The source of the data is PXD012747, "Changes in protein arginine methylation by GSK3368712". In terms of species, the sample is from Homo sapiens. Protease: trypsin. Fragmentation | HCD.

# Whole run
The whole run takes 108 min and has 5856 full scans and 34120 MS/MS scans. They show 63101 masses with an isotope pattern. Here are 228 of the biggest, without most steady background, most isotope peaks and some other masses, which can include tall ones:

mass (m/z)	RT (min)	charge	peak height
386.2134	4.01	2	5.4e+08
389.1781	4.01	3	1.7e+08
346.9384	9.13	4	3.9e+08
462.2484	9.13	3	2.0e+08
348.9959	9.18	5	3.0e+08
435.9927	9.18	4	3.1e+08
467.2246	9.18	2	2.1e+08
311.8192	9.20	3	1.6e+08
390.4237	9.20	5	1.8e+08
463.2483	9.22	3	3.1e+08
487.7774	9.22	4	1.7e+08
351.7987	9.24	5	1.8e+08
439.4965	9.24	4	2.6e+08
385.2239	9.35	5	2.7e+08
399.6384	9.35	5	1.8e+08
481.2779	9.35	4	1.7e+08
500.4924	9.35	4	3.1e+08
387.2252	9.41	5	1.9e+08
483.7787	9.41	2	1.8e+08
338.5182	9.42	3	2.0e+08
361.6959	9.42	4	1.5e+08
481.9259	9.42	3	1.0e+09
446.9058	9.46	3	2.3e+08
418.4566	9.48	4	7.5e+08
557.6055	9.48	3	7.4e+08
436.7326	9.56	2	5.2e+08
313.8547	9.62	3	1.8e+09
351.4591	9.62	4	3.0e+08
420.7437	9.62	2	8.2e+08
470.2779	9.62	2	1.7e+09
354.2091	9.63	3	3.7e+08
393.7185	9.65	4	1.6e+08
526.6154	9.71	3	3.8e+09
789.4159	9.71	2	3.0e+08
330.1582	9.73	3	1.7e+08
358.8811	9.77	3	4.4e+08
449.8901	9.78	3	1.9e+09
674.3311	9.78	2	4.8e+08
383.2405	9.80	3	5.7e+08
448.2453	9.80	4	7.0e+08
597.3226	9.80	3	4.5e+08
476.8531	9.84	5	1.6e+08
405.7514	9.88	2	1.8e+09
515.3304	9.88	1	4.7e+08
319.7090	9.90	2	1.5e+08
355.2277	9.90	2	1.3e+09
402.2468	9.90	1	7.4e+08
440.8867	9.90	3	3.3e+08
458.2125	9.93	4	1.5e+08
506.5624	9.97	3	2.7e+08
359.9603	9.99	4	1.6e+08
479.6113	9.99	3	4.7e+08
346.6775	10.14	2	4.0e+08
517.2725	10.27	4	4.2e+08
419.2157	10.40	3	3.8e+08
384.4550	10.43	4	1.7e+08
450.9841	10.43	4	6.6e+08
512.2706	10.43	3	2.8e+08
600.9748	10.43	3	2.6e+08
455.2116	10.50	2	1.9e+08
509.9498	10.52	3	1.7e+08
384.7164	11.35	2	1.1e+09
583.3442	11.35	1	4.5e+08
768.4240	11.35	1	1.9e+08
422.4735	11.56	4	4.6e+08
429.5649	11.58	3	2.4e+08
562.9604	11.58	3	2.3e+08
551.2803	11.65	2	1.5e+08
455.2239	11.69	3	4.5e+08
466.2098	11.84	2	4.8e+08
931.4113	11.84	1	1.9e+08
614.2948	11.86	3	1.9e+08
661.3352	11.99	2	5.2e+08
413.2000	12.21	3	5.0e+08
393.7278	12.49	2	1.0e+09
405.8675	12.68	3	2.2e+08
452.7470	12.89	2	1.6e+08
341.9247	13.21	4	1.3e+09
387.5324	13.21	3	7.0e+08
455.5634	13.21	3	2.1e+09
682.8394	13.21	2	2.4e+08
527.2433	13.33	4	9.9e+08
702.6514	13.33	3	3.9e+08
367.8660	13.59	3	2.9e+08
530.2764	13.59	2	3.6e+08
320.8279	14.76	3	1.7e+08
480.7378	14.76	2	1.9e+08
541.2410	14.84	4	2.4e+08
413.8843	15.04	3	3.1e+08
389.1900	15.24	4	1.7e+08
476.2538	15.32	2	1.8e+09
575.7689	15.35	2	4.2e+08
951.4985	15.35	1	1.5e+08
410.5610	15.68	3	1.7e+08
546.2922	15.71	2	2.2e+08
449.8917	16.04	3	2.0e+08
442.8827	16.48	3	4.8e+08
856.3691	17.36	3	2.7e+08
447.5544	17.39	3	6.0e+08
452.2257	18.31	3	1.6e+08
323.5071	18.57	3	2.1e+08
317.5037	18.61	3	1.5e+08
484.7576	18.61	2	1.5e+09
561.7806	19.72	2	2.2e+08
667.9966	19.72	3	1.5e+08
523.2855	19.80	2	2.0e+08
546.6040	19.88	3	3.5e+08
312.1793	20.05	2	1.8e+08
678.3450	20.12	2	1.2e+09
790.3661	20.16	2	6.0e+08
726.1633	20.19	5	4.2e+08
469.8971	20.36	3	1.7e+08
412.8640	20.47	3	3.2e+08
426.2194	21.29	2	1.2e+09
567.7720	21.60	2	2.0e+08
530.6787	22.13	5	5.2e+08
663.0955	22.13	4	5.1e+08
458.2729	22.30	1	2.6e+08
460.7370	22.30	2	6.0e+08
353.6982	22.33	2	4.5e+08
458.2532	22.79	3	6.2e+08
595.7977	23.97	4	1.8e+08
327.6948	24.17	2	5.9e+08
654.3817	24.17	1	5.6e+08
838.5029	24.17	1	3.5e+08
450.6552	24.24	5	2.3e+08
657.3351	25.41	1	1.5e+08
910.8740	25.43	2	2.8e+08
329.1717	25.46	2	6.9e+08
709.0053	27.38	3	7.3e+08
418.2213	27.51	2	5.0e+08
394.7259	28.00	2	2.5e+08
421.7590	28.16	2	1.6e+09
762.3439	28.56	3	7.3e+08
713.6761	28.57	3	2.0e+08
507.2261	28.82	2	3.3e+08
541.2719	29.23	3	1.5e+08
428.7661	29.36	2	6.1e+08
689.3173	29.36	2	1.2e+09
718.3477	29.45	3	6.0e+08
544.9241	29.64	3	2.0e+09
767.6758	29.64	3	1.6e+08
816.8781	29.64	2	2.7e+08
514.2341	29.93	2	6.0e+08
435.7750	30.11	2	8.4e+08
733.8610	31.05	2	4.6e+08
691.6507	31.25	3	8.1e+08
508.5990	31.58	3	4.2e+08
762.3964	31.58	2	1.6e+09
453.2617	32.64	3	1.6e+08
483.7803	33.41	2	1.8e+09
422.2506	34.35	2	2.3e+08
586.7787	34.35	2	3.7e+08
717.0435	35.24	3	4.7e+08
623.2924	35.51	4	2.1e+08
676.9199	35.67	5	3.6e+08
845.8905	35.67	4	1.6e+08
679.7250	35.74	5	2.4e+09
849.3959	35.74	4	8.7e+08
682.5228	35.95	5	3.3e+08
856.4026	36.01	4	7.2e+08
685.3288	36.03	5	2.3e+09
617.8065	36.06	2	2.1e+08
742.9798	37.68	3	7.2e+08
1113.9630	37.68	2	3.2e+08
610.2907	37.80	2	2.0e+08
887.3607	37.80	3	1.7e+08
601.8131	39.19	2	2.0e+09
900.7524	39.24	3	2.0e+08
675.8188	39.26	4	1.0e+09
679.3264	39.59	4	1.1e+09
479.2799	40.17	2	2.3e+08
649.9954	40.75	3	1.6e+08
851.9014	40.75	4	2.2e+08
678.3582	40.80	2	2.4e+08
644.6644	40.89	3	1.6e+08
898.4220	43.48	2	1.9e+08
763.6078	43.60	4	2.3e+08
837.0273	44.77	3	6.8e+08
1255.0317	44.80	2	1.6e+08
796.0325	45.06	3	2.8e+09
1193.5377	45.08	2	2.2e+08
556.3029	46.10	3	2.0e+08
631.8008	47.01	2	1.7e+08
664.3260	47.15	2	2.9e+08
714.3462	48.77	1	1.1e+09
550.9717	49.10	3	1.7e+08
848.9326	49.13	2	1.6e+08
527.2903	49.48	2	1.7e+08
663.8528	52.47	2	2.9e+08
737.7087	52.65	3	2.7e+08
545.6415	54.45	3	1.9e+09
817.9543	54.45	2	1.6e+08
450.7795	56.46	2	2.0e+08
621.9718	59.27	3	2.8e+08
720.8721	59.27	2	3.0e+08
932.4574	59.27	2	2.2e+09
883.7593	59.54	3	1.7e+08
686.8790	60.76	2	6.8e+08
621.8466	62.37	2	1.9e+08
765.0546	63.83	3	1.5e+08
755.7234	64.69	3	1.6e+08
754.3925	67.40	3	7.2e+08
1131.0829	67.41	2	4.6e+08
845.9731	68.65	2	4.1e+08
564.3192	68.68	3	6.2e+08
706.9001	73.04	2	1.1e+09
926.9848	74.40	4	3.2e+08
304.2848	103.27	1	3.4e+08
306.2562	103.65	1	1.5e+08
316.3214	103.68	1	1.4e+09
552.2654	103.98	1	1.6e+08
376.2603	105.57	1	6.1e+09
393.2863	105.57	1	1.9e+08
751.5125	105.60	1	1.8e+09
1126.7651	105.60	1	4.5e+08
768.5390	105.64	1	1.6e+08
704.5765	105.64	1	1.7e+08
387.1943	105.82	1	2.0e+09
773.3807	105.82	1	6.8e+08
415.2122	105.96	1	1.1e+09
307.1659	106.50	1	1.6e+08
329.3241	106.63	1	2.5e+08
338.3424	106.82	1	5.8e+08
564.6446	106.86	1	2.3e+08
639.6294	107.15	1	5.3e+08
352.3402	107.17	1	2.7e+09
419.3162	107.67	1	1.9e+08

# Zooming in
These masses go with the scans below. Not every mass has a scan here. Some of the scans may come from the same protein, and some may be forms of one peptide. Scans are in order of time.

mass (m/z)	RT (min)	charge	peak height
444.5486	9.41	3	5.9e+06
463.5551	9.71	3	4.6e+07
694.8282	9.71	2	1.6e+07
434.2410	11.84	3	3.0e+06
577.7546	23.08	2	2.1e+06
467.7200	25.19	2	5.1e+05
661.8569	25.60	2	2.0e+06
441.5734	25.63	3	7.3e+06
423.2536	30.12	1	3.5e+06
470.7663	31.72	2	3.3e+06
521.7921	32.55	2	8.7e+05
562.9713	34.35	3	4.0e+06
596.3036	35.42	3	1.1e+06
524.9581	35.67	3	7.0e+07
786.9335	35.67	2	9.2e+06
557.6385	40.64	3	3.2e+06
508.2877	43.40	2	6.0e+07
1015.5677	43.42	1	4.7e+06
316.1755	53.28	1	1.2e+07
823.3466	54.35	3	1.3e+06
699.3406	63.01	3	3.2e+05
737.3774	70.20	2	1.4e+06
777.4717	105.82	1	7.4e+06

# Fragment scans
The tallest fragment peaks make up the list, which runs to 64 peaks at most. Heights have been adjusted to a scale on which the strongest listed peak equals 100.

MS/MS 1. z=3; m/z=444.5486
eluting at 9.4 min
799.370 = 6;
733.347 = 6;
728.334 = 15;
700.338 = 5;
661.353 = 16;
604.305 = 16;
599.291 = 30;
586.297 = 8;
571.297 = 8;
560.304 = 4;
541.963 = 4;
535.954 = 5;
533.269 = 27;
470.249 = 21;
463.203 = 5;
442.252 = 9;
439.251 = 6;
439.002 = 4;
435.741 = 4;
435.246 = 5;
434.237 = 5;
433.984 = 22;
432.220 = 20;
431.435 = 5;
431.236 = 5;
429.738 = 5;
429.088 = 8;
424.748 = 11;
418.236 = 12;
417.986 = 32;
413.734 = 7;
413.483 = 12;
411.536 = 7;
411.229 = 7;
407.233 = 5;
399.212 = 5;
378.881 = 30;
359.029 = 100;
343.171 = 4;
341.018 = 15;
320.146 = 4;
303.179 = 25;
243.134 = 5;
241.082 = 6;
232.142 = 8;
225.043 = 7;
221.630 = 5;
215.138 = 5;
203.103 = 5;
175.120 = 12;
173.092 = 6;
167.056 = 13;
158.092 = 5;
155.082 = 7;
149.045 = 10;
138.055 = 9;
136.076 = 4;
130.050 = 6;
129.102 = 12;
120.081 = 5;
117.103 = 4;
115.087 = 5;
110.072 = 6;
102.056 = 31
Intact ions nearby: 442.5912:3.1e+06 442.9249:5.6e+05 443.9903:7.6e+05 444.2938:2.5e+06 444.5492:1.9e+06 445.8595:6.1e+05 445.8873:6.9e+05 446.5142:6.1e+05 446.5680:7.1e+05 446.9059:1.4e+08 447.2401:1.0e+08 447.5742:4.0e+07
Sequence: GR[+14.0157]GGGAEEATEAGR
Conf.: 99%
Also possible: none
From: Gamma-taxilin (TXLNG, Q9NUQ3)
Ions assigned:
imm E: 102.056
y1-NH3: 158.092
y1: 175.120
y2: 232.142
y3: 303.179
b5: 399.212
y4: 432.220
a6: 442.252
b6: 470.249
y5: 533.269
a7: 571.297
y6-H2O: 586.297
b7: 599.291
y6: 604.305
a8: 700.338
b8: 728.334
y7: 733.347
b9: 799.370

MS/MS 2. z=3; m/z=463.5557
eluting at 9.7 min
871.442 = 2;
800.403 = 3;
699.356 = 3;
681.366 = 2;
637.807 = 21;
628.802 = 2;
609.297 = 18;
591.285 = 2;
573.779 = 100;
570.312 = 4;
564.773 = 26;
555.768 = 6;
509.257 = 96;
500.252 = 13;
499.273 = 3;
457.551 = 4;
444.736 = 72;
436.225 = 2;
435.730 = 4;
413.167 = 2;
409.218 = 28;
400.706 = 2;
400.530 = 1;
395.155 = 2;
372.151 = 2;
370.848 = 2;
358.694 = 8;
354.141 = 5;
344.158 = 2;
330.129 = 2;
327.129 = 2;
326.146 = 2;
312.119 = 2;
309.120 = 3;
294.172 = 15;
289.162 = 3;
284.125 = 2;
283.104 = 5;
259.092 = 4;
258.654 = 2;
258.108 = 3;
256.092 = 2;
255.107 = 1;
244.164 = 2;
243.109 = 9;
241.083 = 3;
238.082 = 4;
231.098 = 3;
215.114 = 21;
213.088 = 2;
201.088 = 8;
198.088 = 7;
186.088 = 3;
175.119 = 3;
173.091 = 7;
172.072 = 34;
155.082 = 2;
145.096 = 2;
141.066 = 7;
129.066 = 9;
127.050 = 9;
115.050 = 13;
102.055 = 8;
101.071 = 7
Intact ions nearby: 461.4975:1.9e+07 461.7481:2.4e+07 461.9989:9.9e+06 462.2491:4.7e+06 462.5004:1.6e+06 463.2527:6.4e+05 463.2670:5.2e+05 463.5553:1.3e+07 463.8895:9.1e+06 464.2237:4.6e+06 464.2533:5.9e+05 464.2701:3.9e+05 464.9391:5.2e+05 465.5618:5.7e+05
Sequence: GGGAEEATEAGR[+14.0157]GGR
Conf.: 99%
Also possible: none
From: Gamma-taxilin (TXLNG, Q9NUQ3)
Ions assigned:
int. GA-CO: 101.071
imm E: 102.055
b2: 115.050
int. GA: 129.066
int. AT-CO: 145.096
int. AT-H2O: 155.082
b3: 172.072
int. AT: 173.091
y1: 175.119
int. GGA: 186.088
int. AE: 201.088
int. TE-H2O: 213.088
y2-NH3: 215.114
int. TE: 231.098
int. EE-H2O: 241.083
b4: 243.109
int. GAE: 258.108
y5^2+: 258.654
int. EE: 259.092
y3: 289.162
y6^2+: 294.172
int. AEE-H2O: 312.119
int. AEE: 330.129
a5: 344.158
b5-H2O: 354.141
y7^2+: 358.694
b5: 372.151
y8-NH3^2+: 400.706
y8^2+: 409.218
y9-H2O^2+: 435.730
y9-NH3^2+: 436.225
y9^2+: 444.736
parent-H2O^3+: 457.551
y5-NH3: 499.273
y10-H2O^2+: 500.252
y10^2+: 509.257
y11-H2O^2+: 564.773
y6-NH3: 570.312
y11^2+: 573.779
y12^2+: 609.297
y13-H2O^2+: 628.802
y13^2+: 637.807
y7-NH3: 699.356
y8-NH3: 800.403
y9-NH3: 871.442

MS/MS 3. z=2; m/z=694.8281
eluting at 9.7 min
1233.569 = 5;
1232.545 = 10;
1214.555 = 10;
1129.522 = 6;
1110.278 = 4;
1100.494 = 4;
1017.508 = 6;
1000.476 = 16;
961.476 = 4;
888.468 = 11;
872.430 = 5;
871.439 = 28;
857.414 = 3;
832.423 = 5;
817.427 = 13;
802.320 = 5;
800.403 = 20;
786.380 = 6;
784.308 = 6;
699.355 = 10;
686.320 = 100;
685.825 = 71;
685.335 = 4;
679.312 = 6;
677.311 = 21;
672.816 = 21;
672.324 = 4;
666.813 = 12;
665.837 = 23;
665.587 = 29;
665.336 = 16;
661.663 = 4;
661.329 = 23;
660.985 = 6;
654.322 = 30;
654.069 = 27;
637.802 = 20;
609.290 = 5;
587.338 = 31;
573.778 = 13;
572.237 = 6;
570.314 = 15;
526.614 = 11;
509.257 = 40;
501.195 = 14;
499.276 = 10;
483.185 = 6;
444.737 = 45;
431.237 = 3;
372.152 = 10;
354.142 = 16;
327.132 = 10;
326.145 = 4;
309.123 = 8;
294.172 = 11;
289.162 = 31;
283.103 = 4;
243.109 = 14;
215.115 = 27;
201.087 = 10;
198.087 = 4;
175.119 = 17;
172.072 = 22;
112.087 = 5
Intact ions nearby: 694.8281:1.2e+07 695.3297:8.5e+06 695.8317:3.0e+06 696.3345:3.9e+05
Same neutral mass as scan 2, at another charge and at about the same time. Recurring here: that scan's b5, y1, y3, y9^2+, y10^2+, y11^2+, y12^2+ and y13^2+.
Sequence: GGGAEEATEAGR[+14.0157]GGR
Conf.: 99%
Also possible: none
From: Gamma-taxilin (TXLNG, Q9NUQ3)
Ions assigned:
imm R-NH3: 112.087
b3: 172.072
y1: 175.119
int. AE: 201.087
y2-NH3: 215.115
b4: 243.109
y3: 289.162
b5-H2O: 354.142
b5: 372.152
y9^2+: 444.737
b6-H2O: 483.185
y5-NH3: 499.276
b6: 501.195
y10^2+: 509.257
y6-NH3: 570.314
b7: 572.237
y11^2+: 573.778
y6: 587.338
y12^2+: 609.290
y13^2+: 637.802
parent-H2O^2+: 685.825
parent-NH3^2+: 686.320
y7-NH3: 699.355
b9-H2O: 784.308
y8-NH3: 800.403
b9: 802.320
y8: 817.427
y9-NH3: 871.439
y9: 888.468
y10-NH3: 1000.476
y10: 1017.508
b12: 1100.494
y11-NH3: 1129.522

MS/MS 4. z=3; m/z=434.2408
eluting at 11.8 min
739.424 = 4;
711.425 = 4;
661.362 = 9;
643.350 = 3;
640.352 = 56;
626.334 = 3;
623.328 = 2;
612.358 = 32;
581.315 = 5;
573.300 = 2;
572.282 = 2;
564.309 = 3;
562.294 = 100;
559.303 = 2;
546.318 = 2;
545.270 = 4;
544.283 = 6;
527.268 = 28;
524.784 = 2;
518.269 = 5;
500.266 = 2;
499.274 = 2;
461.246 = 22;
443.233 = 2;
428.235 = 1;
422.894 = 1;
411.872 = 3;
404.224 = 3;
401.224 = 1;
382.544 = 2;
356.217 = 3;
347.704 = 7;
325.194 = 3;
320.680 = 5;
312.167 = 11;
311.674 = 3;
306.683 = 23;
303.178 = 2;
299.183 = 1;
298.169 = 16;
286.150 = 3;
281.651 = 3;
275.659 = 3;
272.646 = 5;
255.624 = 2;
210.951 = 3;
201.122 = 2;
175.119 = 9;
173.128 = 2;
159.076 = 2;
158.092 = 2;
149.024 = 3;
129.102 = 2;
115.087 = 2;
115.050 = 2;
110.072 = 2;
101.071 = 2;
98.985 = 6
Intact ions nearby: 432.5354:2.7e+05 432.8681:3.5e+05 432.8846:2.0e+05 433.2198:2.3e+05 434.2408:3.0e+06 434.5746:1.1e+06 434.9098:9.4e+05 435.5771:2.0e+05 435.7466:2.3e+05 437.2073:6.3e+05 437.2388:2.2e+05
Sequence: GAR[+14.0157]GGNLVTGTQR
Conf.: 99%
Also possible: none
From: Protein KHNYN (KHNYN, O15037)
Ions assigned:
a2: 101.071
int. GG: 115.050
y1-NH3: 158.092
int. TG: 159.076
int. VT-CO: 173.128
y1: 175.119
int. VT: 201.122
b6-NH3^2+: 255.624
y5-H2O^2+: 272.646
y5^2+: 281.651
y2-NH3: 286.150
b3: 299.183
y2: 303.178
b7-H2O^2+: 311.674
b7-NH3^2+: 312.167
b7^2+: 320.680
y3: 404.224
parent-H2O^3+: 428.235
y4-H2O: 443.233
y4: 461.246
a6: 499.274
b6: 527.268
y5-H2O: 544.283
y5-NH3: 545.270
y5: 562.294
a7: 612.358
b7-NH3: 623.328
b7: 640.352
y6-H2O: 643.350
y6: 661.362
a8: 711.425
b8: 739.424

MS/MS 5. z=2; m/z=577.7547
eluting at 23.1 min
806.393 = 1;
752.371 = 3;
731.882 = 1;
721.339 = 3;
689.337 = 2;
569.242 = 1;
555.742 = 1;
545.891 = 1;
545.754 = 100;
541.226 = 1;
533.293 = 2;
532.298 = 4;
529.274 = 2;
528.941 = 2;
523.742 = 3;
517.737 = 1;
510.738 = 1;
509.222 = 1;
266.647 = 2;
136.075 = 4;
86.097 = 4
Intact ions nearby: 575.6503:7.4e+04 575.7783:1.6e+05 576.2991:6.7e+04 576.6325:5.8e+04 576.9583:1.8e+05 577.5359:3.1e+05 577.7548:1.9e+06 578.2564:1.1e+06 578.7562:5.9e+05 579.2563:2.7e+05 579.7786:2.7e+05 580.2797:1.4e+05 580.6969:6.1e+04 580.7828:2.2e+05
Sequence: not identified

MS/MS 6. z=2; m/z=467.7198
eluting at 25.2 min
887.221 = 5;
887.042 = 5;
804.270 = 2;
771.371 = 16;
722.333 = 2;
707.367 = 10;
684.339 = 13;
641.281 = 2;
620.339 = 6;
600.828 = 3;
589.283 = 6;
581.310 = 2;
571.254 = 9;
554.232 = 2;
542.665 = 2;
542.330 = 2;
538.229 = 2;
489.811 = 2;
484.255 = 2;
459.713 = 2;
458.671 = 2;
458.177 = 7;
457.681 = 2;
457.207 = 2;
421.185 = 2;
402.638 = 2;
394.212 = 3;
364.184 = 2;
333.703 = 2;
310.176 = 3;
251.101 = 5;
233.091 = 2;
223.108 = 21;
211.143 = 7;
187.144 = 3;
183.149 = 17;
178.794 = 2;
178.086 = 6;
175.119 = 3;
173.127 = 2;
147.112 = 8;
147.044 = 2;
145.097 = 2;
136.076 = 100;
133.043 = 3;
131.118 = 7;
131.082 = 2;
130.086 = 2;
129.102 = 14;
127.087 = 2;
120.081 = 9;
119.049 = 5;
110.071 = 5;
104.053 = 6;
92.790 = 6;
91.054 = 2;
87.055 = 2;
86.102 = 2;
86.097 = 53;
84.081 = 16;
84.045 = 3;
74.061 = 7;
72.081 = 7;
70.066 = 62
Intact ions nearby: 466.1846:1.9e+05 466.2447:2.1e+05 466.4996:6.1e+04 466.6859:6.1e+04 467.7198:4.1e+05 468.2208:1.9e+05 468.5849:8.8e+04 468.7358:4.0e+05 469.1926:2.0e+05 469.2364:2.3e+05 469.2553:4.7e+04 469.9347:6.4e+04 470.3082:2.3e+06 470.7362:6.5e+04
Sequence: YSLNM[+15.9949]YK
Conf.: 99%
Also possible: none
From: BCL-6 corepressor (BCOR, Q6W2J9)
Ions assigned:
imm K-NH3: 84.081
imm L/I: 86.097
imm N: 87.055
imm M: 104.053
y1-H2O: 129.102
y1-NH3: 130.086
imm Y: 136.076
y1: 147.112
a2: 223.108
b2-H2O: 233.091
b2: 251.101
y2: 310.176
b3: 364.184
y3: 457.207
int. LNM[+15.9949]Y: 538.229
y4-NH3: 554.232
y4: 571.254
y5-CH4SO: 620.339
y5: 684.339
y6-CH4SO: 707.367
y6: 771.371

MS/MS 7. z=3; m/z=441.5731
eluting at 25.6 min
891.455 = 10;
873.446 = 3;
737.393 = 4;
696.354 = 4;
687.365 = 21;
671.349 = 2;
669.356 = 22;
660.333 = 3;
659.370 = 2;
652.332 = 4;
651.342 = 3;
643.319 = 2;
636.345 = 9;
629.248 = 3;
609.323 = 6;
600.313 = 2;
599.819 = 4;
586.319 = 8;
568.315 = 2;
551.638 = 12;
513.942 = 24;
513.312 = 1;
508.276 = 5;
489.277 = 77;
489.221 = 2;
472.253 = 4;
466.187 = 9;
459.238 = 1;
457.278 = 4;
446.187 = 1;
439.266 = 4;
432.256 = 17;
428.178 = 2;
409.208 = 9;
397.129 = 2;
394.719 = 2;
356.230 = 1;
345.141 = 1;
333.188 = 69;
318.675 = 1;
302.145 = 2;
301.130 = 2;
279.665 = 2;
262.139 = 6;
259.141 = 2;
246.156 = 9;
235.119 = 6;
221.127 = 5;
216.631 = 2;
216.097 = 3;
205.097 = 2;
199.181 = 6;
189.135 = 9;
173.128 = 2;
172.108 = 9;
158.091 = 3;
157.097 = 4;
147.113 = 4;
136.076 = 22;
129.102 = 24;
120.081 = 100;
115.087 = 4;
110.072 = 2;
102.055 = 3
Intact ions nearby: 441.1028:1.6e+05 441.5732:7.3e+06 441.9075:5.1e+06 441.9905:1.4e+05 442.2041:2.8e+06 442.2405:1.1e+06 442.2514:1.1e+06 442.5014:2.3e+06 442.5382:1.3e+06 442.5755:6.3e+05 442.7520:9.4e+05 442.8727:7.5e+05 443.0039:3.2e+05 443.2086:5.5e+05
Sequence: KLNTETFGVSGR[+14.0157]
Conf.: 99%
Also possible: none
From: Protein LSM14 homolog B (LSM14B, Q9BX40)
Ions assigned:
imm E: 102.055
imm F: 120.081
int. GV-CO: 129.102
int. GV: 157.097
y3-H2O^2+: 158.091
y1-NH3: 172.108
y1: 189.135
int. FG: 205.097
int. NT: 216.097
y4^2+: 216.631
y2: 246.156
y6^2+: 318.675
y3: 333.188
int. NTE: 345.141
b3: 356.230
b7-NH3^2+: 409.208
y4: 432.256
b4-H2O: 439.266
int. NTET: 446.187
b4: 457.278
y5-NH3: 472.253
y5: 489.277
b5-H2O: 568.315
b5: 586.319
y6: 636.345
a6: 659.370
b6-H2O: 669.356
b6: 687.365
y7: 737.393
b8-H2O: 873.446
b8: 891.455

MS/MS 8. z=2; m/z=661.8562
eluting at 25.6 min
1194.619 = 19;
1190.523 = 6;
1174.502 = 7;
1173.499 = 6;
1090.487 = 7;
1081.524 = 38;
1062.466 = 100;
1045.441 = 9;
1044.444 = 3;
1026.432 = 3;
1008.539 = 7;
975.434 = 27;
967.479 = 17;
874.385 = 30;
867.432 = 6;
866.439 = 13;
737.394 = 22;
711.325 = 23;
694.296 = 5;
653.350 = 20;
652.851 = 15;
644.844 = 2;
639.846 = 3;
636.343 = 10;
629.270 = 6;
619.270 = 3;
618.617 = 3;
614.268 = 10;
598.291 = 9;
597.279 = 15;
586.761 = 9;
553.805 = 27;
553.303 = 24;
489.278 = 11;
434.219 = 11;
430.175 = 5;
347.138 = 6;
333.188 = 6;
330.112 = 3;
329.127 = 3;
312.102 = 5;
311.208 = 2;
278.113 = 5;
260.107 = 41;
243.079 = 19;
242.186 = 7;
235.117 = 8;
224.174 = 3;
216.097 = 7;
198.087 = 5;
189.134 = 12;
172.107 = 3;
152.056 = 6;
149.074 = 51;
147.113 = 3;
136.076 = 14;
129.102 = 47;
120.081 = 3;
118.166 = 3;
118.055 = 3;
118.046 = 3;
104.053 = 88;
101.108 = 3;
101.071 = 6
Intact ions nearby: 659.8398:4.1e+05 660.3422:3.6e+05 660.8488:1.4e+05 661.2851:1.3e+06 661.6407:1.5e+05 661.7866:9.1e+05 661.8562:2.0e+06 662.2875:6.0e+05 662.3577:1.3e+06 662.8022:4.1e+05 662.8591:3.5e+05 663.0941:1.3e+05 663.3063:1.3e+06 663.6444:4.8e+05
The same neutral mass as scan 7, at another charge and at about the same time. Shared peaks include scan 7's y1, y3, y5, y6 and y7.
Sequence: KLNTETFGVSGR[+14.0157]
Conf.: 99%
Also possible: none
From: Protein LSM14 homolog B (LSM14B, Q9BX40)
Ions assigned:
a1: 101.108
imm F: 120.081
y1-NH3: 172.107
y1: 189.134
b2-H2O: 224.174
b2: 242.186
y3: 333.188
y5: 489.278
y6: 636.343
parent-H2O^2+: 652.851
parent-NH3^2+: 653.350
y7: 737.394
y8: 866.439
y9: 967.479
y10: 1081.524
y11: 1194.619

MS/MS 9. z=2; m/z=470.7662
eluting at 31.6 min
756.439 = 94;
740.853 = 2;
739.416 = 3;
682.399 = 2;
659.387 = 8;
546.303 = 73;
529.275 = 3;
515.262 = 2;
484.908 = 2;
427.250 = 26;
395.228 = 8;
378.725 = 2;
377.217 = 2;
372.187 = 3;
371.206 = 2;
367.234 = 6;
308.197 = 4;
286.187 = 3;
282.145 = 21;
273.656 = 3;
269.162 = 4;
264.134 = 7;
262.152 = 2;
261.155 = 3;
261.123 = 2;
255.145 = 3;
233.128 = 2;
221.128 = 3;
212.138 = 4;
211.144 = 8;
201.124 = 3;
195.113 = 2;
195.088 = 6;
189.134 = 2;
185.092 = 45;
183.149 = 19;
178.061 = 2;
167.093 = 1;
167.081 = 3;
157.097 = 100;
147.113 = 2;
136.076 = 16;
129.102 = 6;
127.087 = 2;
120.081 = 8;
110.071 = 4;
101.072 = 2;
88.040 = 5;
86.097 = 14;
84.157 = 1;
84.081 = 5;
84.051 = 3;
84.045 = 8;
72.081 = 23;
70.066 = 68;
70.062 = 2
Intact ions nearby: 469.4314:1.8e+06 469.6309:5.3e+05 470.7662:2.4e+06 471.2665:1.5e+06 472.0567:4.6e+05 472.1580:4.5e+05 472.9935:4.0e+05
Sequence: SPPIPYPR[+14.0157]
Conf.: 99%
Also possible: none
From: BCL-6 corepressor (BCOR, Q6W2J9)
Ions assigned:
imm P: 70.066
imm L/I: 86.097
imm Y: 136.076
a2: 157.097
b2-H2O: 167.081
int. PI-CO: 183.149
b2: 185.092
y1: 189.134
int. PP: 195.113
int. PI: 211.144
int. PY-CO: 233.128
int. PY: 261.123
b3-H2O: 264.134
y2-NH3: 269.162
y4^2+: 273.656
b3: 282.145
y2: 286.187
int. PPI: 308.197
a4: 367.234
b4-H2O: 377.217
y6^2+: 378.725
b4: 395.228
y7^2+: 427.250
y4-NH3: 529.275
y4: 546.303
y5: 659.387
y6-NH3: 739.416
y6: 756.439

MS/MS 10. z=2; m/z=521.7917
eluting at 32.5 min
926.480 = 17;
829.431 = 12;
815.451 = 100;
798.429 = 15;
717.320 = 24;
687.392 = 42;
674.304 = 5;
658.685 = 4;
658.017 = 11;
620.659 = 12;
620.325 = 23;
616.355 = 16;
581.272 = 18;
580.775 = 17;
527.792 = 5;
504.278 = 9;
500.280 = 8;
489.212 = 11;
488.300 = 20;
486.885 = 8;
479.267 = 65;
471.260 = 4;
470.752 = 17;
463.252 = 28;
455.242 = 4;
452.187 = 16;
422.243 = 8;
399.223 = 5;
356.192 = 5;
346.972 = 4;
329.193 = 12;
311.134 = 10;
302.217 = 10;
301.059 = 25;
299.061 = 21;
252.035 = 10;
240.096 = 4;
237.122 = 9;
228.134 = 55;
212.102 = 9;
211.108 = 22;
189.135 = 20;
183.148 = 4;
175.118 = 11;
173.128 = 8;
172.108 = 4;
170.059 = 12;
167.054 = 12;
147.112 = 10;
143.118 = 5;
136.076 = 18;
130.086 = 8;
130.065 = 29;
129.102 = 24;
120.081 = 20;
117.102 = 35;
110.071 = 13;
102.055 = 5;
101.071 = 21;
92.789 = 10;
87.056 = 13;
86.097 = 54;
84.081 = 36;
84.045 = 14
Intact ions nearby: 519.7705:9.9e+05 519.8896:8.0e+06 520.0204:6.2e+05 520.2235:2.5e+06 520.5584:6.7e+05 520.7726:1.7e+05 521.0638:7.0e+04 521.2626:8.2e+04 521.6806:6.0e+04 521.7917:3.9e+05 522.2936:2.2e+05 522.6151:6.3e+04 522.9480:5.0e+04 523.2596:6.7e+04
Sequence: VQQAQWLR[+14.0157]
Conf.: 99%
Also possible: none
From: Tastin (TROAP, Q12815)
Ions assigned:
imm Q-NH3: 84.045
imm L/I: 86.097
imm Q: 101.071
y1-NH3: 172.108
y1: 189.135
b2-NH3: 211.108
b2: 228.134
y2: 302.217
b3: 356.192
y3: 488.300
y4: 616.355
y5: 687.392
y6-NH3: 798.429
y6: 815.451
y7-NH3: 926.480

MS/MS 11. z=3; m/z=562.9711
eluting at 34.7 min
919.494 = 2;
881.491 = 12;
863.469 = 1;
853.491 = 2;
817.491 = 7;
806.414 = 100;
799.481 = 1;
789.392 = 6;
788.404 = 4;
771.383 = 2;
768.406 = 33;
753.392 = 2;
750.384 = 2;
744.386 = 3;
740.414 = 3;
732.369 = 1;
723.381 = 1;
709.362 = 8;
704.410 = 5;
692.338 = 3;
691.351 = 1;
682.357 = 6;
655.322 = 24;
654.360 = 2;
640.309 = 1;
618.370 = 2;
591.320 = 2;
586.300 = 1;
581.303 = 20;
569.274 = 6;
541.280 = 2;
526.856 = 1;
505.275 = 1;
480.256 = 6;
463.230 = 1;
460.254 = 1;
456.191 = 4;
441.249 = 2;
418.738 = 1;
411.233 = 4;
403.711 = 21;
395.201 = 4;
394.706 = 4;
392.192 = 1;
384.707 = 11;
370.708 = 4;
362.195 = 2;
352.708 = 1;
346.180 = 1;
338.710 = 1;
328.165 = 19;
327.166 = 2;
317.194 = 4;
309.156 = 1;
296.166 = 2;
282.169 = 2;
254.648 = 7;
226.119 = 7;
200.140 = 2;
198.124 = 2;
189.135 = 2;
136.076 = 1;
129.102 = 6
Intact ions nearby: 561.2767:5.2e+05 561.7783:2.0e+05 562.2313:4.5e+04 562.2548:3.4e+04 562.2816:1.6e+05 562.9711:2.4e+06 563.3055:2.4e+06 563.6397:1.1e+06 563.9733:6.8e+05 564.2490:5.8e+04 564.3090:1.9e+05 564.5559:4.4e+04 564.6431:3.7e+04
Sequence: KAPGGPM[+15.9949]LLPQTYGAR[+14.0157]
Conf.: 99%
Also possible: none
From: Spliceosome associated factor 3, U4/U6 recycling protein (SART3, Q15020)
Ions assigned:
imm Y: 136.076
y1: 189.135
int. PQ-CO: 198.124
b2: 200.140
int. PQ: 226.119
b6^2+: 254.648
int. PGGP: 309.156
y3: 317.194
int. PQT: 327.166
b7^2+: 328.165
y6-H2O^2+: 346.180
b8^2+: 384.707
y7-H2O^2+: 394.706
y7-NH3^2+: 395.201
y7^2+: 403.711
b5: 411.233
b9^2+: 441.249
int. PGGPM[+15.9949]: 456.191
y8^2+: 460.254
y4-NH3: 463.230
y4: 480.256
int. PGGPM[+15.9949]L: 569.274
y5: 581.303
b7-CH4SO: 591.320
b7: 655.322
y6-H2O: 691.351
y6-NH3: 692.338
b8-CH4SO: 704.410
y6: 709.362
a8: 740.414
y14^2+: 744.386
b8: 768.406
y7-H2O: 788.404
y7-NH3: 789.392
y7: 806.414
b9-CH4SO: 817.491
a9: 853.491
b9: 881.491
y8: 919.494

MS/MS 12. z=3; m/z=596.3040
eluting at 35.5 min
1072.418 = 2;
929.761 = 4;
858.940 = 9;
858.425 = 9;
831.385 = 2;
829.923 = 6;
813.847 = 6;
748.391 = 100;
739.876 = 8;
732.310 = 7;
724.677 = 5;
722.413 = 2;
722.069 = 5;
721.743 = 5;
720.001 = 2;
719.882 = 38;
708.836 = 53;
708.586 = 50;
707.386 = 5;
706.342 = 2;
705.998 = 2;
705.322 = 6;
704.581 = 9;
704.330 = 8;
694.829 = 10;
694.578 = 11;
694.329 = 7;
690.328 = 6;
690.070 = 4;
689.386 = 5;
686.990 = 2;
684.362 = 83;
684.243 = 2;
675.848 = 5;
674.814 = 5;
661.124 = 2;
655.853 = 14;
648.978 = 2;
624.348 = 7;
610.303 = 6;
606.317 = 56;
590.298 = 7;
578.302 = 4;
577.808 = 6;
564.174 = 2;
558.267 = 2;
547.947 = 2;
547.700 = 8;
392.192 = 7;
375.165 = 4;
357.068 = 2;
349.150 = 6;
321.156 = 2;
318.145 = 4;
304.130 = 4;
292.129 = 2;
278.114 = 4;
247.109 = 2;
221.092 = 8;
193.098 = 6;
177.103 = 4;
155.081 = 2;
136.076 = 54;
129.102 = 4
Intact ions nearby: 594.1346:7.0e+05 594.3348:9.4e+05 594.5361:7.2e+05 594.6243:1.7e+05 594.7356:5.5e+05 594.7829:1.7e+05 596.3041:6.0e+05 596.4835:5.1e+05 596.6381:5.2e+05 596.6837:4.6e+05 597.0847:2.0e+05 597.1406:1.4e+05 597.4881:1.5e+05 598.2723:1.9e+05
Sequence: not identified

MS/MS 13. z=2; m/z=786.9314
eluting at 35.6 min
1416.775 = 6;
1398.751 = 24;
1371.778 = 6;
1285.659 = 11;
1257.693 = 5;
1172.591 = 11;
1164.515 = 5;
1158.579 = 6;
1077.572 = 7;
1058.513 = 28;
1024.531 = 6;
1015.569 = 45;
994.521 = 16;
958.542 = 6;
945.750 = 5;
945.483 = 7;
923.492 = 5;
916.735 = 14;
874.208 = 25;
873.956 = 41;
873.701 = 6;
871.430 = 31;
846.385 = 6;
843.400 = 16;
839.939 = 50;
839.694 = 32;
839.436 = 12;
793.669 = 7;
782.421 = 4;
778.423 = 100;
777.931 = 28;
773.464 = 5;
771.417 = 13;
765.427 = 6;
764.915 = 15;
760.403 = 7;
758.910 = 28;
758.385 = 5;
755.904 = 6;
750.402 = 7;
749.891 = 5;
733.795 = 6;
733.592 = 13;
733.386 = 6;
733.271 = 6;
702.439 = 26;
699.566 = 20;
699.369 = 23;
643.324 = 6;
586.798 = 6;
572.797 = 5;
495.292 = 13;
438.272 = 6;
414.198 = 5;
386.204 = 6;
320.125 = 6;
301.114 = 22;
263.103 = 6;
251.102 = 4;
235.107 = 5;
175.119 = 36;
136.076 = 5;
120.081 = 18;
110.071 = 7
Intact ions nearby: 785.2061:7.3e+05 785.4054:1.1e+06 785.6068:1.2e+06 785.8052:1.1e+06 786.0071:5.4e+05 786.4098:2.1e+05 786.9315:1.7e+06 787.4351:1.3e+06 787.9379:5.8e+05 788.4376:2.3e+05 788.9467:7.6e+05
Sequence: AGATSR[+14.0157]GGQAPGFLLR
Conf.: 90%
Also possible: none
From: Chromodomain-helicase-DNA-binding protein 1-like (CHD1L, Q86WJ1)
Ions assigned:
imm F: 120.081
y1: 175.119
b13^2+: 586.798
b14^2+: 643.324
y6: 702.439
y7: 773.464
parent-H2O^2+: 777.931
parent-NH3^2+: 778.423
b10: 871.430
y9: 958.542
y10: 1015.569
b13: 1172.591
b14: 1285.659
b15: 1398.751

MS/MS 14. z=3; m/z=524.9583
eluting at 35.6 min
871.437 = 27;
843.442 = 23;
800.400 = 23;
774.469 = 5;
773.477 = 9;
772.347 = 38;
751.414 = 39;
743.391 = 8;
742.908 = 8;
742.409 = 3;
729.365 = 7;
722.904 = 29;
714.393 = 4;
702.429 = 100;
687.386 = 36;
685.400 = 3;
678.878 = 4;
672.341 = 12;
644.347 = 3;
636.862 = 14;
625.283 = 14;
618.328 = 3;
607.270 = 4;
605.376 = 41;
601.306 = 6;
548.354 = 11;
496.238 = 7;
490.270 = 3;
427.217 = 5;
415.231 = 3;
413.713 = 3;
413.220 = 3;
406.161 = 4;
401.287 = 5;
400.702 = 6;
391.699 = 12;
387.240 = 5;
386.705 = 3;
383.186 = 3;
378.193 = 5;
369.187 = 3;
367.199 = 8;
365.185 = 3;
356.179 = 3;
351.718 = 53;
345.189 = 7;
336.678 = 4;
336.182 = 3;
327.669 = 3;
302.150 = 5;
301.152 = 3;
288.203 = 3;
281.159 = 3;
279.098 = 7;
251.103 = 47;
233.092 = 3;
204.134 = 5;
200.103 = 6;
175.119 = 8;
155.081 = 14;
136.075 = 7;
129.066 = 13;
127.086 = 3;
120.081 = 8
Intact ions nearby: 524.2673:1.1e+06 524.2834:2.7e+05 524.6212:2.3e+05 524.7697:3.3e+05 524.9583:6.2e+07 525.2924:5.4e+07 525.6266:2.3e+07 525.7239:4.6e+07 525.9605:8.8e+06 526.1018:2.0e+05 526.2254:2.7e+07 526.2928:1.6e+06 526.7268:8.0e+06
Same neutral mass as scan 13, in a different charge state and at about the same time. Shared peaks include that scan's b10, y1 and y6.
Sequence: AGATSR[+14.0157]GGQAPGFLLR
Conf.: 99%
Also possible: none
From: Chromodomain-helicase-DNA-binding protein 1-like (CHD1L, Q86WJ1)
Ions assigned:
imm F: 120.081
int. PG-CO: 127.086
b2: 129.066
int. PG: 155.081
y1: 175.119
b3: 200.103
y2: 288.203
b4: 301.152
int. PGF: 302.150
b8-H2O^2+: 327.669
b8^2+: 336.678
y6^2+: 351.718
y7^2+: 387.240
b9-H2O^2+: 391.699
b9^2+: 400.702
y3: 401.287
int. PGFL: 415.231
b10-H2O^2+: 427.217
y4: 548.354
y5: 605.376
y12^2+: 636.862
a8: 644.347
b8: 672.341
y13-NH3^2+: 678.878
y6-NH3: 685.400
y13^2+: 687.386
y6: 702.429
y14-NH3^2+: 714.393
y14^2+: 722.904
y15-H2O^2+: 742.409
y15-NH3^2+: 742.908
y15^2+: 751.414
b9: 800.400
a10: 843.442
b10: 871.437
Likely co-fragmented peptide: DYFEEYGK, charge 2, m/z 525.72; its peaks: y2 204.134, b2 279.098, y3 367.199, y4 496.238, y5 625.283, y6 772.347

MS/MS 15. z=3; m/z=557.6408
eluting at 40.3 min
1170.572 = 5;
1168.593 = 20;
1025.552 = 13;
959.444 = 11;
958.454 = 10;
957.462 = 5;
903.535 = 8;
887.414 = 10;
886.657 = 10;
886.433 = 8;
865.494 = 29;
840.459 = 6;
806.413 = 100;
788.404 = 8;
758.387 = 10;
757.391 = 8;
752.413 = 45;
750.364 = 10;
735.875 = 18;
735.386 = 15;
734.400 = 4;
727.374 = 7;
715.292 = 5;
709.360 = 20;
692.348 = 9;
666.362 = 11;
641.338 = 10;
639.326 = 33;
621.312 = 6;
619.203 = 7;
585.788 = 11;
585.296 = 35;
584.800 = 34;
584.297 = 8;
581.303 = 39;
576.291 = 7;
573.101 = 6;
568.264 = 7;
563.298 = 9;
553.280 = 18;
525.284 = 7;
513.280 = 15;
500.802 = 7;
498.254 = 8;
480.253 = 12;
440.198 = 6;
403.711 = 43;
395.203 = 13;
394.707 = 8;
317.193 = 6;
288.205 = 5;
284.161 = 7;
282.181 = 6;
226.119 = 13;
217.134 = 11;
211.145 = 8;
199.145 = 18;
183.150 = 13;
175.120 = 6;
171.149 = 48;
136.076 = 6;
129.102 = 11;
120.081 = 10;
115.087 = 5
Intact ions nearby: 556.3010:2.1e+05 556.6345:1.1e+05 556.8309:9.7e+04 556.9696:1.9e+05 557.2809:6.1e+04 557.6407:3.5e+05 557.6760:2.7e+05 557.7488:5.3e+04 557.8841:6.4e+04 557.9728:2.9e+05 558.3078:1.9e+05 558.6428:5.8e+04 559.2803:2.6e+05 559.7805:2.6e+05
Relative to scan 11, the neutral mass is about 15.99 Da lighter. The peaks in common include scan 11's y3, y4, y5, y6, y7 and y7^2+. Moved by the same mass: scan 11's b7 to 639.326, b8 to 752.413, b9 to 865.494.
Sequence: KAPGGPMLLPQTYGAR[+14.0157]
Conf.: 90%
Also possible: none
From: Spliceosome associated factor 3, U4/U6 recycling protein (SART3, Q15020)
Ions assigned:
imm Y: 136.076
int. LP-CO: 183.150
int. LP: 211.145
int. PQ: 226.119
y3: 317.193
y7-H2O^2+: 394.707
y7^2+: 403.711
int. PGGPM: 440.198
y4: 480.253
int. PGGPML: 553.280
y5-H2O: 563.298
y5: 581.303
b7-H2O: 621.312
b7: 639.326
y6: 709.360
b8-H2O: 734.400
b8-NH3: 735.386
b8: 752.413
y7-H2O: 788.404
y7: 806.413
b9: 865.494

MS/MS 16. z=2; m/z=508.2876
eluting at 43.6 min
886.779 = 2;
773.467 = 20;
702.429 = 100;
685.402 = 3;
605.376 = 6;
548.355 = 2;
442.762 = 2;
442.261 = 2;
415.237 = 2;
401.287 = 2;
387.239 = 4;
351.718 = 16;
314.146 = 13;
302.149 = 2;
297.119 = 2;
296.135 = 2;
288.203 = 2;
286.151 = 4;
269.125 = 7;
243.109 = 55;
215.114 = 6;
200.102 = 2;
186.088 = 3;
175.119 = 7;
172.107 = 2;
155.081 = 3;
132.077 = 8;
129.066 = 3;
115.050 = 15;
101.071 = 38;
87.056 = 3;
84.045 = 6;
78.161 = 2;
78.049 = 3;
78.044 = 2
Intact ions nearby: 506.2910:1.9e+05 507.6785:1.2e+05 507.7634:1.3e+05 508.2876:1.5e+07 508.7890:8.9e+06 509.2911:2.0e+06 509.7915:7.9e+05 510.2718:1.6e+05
Against scan 13, the neutral mass is about 557.29 Da lighter. Recurring here: scan 13's y1, y6 and y7. Moved by the same mass: scan 13's b10 to 314.146 (b4 here).
Sequence: GGQAPGFLLR
Conf.: 99%
Also possible: none
From: Chromodomain-helicase-DNA-binding protein 1-like (CHD1L, Q86WJ1)
Ions assigned:
imm Q-NH3: 84.045
a2: 87.056
imm Q: 101.071
b2: 115.050
int. PG: 155.081
int. QA-CO: 172.107
y1: 175.119
int. GQ: 186.088
int. QA: 200.102
a3: 215.114
b3: 243.109
a4: 286.151
y2: 288.203
b4-H2O: 296.135
b4-NH3: 297.119
int. PGF: 302.149
b4: 314.146
y6^2+: 351.718
y7^2+: 387.239
y3: 401.287
int. PGFL: 415.237
y4: 548.355
y5: 605.376
y6-NH3: 685.402
y6: 702.429
y7: 773.467

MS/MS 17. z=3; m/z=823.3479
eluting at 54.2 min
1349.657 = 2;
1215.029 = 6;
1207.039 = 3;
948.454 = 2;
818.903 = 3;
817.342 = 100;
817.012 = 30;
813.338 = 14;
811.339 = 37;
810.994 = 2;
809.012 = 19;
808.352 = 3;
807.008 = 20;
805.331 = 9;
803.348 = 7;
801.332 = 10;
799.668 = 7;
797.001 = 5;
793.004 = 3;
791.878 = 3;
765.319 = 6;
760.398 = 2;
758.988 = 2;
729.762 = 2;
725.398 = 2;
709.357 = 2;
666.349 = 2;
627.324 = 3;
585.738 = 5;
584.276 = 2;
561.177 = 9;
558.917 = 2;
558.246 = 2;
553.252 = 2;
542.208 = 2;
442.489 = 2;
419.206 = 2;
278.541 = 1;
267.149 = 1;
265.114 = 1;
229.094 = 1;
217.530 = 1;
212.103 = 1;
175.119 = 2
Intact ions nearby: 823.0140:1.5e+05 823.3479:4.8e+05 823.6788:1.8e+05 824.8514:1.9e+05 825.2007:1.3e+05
Sequence: no reliable match

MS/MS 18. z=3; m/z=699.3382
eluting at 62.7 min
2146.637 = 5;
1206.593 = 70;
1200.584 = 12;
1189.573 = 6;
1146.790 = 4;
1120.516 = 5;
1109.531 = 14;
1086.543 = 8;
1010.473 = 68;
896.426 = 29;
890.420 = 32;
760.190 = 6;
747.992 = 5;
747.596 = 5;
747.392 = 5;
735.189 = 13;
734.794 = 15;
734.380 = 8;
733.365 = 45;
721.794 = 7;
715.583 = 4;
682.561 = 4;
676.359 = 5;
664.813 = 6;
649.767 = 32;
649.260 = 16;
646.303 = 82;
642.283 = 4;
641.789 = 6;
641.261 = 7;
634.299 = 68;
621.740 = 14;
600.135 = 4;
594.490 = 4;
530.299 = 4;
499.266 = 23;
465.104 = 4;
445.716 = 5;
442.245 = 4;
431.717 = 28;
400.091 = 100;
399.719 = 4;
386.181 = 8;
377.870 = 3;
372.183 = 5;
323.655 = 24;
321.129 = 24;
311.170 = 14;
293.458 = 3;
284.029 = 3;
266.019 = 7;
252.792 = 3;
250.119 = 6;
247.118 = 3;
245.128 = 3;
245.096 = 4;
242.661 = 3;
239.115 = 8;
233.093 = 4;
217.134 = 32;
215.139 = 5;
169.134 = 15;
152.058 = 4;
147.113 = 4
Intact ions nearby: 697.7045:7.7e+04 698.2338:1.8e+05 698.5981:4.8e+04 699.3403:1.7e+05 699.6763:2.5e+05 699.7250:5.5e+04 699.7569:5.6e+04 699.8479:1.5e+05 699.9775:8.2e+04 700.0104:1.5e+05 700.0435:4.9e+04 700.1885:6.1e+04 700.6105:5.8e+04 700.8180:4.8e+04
Sequence: THFLM[+15.9949]PFPVNYVGEC[+57.0215]IR
Conf.: 99%
Also possible: none
From: Presequence protease, mitochondrial (PITRM1, Q5JRX3)
Ions assigned:
int. PF-CO: 217.134
b2: 239.115
int. M[+15.9949]P: 245.096
int. PF: 245.128
int. PVN: 311.170
b5^2+: 323.655
b6^2+: 372.183
b3: 386.181
b7^2+: 445.716
b4: 499.266
y5: 634.299
b5: 646.303
y6: 733.365
b7: 890.420
y7: 896.426
y8: 1010.473
b9: 1086.543
y9: 1109.531
y10-NH3: 1189.573
b10: 1200.584
y10: 1206.593

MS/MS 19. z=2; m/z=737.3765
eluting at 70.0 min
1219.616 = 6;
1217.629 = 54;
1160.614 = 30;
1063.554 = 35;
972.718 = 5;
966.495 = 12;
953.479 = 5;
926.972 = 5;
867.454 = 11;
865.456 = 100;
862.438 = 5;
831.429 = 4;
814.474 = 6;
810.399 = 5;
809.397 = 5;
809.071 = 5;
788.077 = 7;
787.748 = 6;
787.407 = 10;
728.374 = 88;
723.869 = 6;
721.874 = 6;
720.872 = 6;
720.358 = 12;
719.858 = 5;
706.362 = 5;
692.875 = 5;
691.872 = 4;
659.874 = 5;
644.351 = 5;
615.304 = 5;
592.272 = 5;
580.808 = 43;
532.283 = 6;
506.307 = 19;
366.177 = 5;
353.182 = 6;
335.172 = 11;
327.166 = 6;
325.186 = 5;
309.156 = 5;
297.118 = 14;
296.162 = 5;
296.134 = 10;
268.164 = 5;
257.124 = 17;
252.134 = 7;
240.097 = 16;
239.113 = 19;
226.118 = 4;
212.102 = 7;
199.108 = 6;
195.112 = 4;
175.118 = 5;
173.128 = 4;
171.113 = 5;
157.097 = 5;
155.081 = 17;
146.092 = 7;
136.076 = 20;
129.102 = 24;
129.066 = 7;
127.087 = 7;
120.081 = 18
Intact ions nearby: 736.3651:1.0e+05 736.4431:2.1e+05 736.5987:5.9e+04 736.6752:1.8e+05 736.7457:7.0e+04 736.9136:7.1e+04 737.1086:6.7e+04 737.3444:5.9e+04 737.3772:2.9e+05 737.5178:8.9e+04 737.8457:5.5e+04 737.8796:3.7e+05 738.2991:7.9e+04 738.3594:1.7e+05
Sequence: QQGPPTPFDFLGR[+14.0157]
Conf.: 99%
Also possible: none
From: RelA-associated inhibitor (PPP1R13L, Q8WUF5)
Ions assigned:
imm F: 120.081
int. GP-CO: 127.087
int. GP: 155.081
int. LG: 171.113
int. PP: 195.112
int. PT: 199.108
b2-H2O: 239.113
b2-NH3: 240.097
int. GPP: 252.134
b2: 257.124
b3-H2O: 296.134
int. PPT: 296.162
b3-NH3: 297.118
int. GPPT: 353.182
y4: 506.307
y9^2+: 532.283
y10^2+: 580.808
b6-NH3: 592.272
parent-H2O^2+: 728.374
y7: 865.456
y8: 966.495
y9: 1063.554
y10: 1160.614
y11: 1217.629

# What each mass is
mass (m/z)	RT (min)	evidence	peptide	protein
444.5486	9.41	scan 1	GR[+14.0157]GGGAEEATEAGR	TXLNG
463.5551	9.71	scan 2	GGGAEEATEAGR[+14.0157]GGR	TXLNG
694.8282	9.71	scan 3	GGGAEEATEAGR[+14.0157]GGR	TXLNG
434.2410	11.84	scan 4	GAR[+14.0157]GGNLVTGTQR	KHNYN
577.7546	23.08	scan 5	unassigned	-
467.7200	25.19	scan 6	YSLNM[+15.9949]YK	BCOR
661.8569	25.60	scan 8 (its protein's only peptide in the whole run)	KLNTETFGVSGR[+14.0157]	LSM14B (rests on one peptide)
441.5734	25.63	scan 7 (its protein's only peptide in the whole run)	KLNTETFGVSGR[+14.0157]	LSM14B (rests on one peptide)
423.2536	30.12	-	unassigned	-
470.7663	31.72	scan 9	SPPIPYPR[+14.0157]	BCOR
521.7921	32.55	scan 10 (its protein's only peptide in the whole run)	VQQAQWLR[+14.0157]	TROAP (rests on one peptide)
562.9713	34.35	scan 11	KAPGGPM[+15.9949]LLPQTYGAR[+14.0157]	SART3
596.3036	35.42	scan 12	unassigned	-
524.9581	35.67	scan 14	AGATSR[+14.0157]GGQAPGFLLR	CHD1L
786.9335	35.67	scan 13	AGATSR[+14.0157]GGQAPGFLLR	CHD1L
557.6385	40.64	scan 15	KAPGGPMLLPQTYGAR[+14.0157]	SART3
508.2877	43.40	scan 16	GGQAPGFLLR	CHD1L
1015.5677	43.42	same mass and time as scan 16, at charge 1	GGQAPGFLLR	CHD1L
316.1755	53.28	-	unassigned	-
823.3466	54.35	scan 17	unassigned	-
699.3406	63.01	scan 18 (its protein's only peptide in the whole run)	THFLM[+15.9949]PFPVNYVGEC[+57.0215]IR	PITRM1 (rests on one peptide)
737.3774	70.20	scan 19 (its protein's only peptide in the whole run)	QQGPPTPFDFLGR[+14.0157]	PPP1R13L (rests on one peptide)
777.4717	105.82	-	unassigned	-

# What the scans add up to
- Scans 1, 2 and 3: 2 peptides of Gamma-taxilin (TXLNG, Q9NUQ3). These scans cover residues 11-27 of its 528 residues.
- Scans 6 and 9: 2 peptides of BCL-6 corepressor (BCOR, Q6W2J9). These scans cover residues 213-219 and 648-655 of its 1755 residues.
- Scans 13, 14 and 16: 2 peptides of Chromodomain-helicase-DNA-binding protein 1-like (CHD1L, Q86WJ1). These scans cover residues 4-19 of its 897 residues.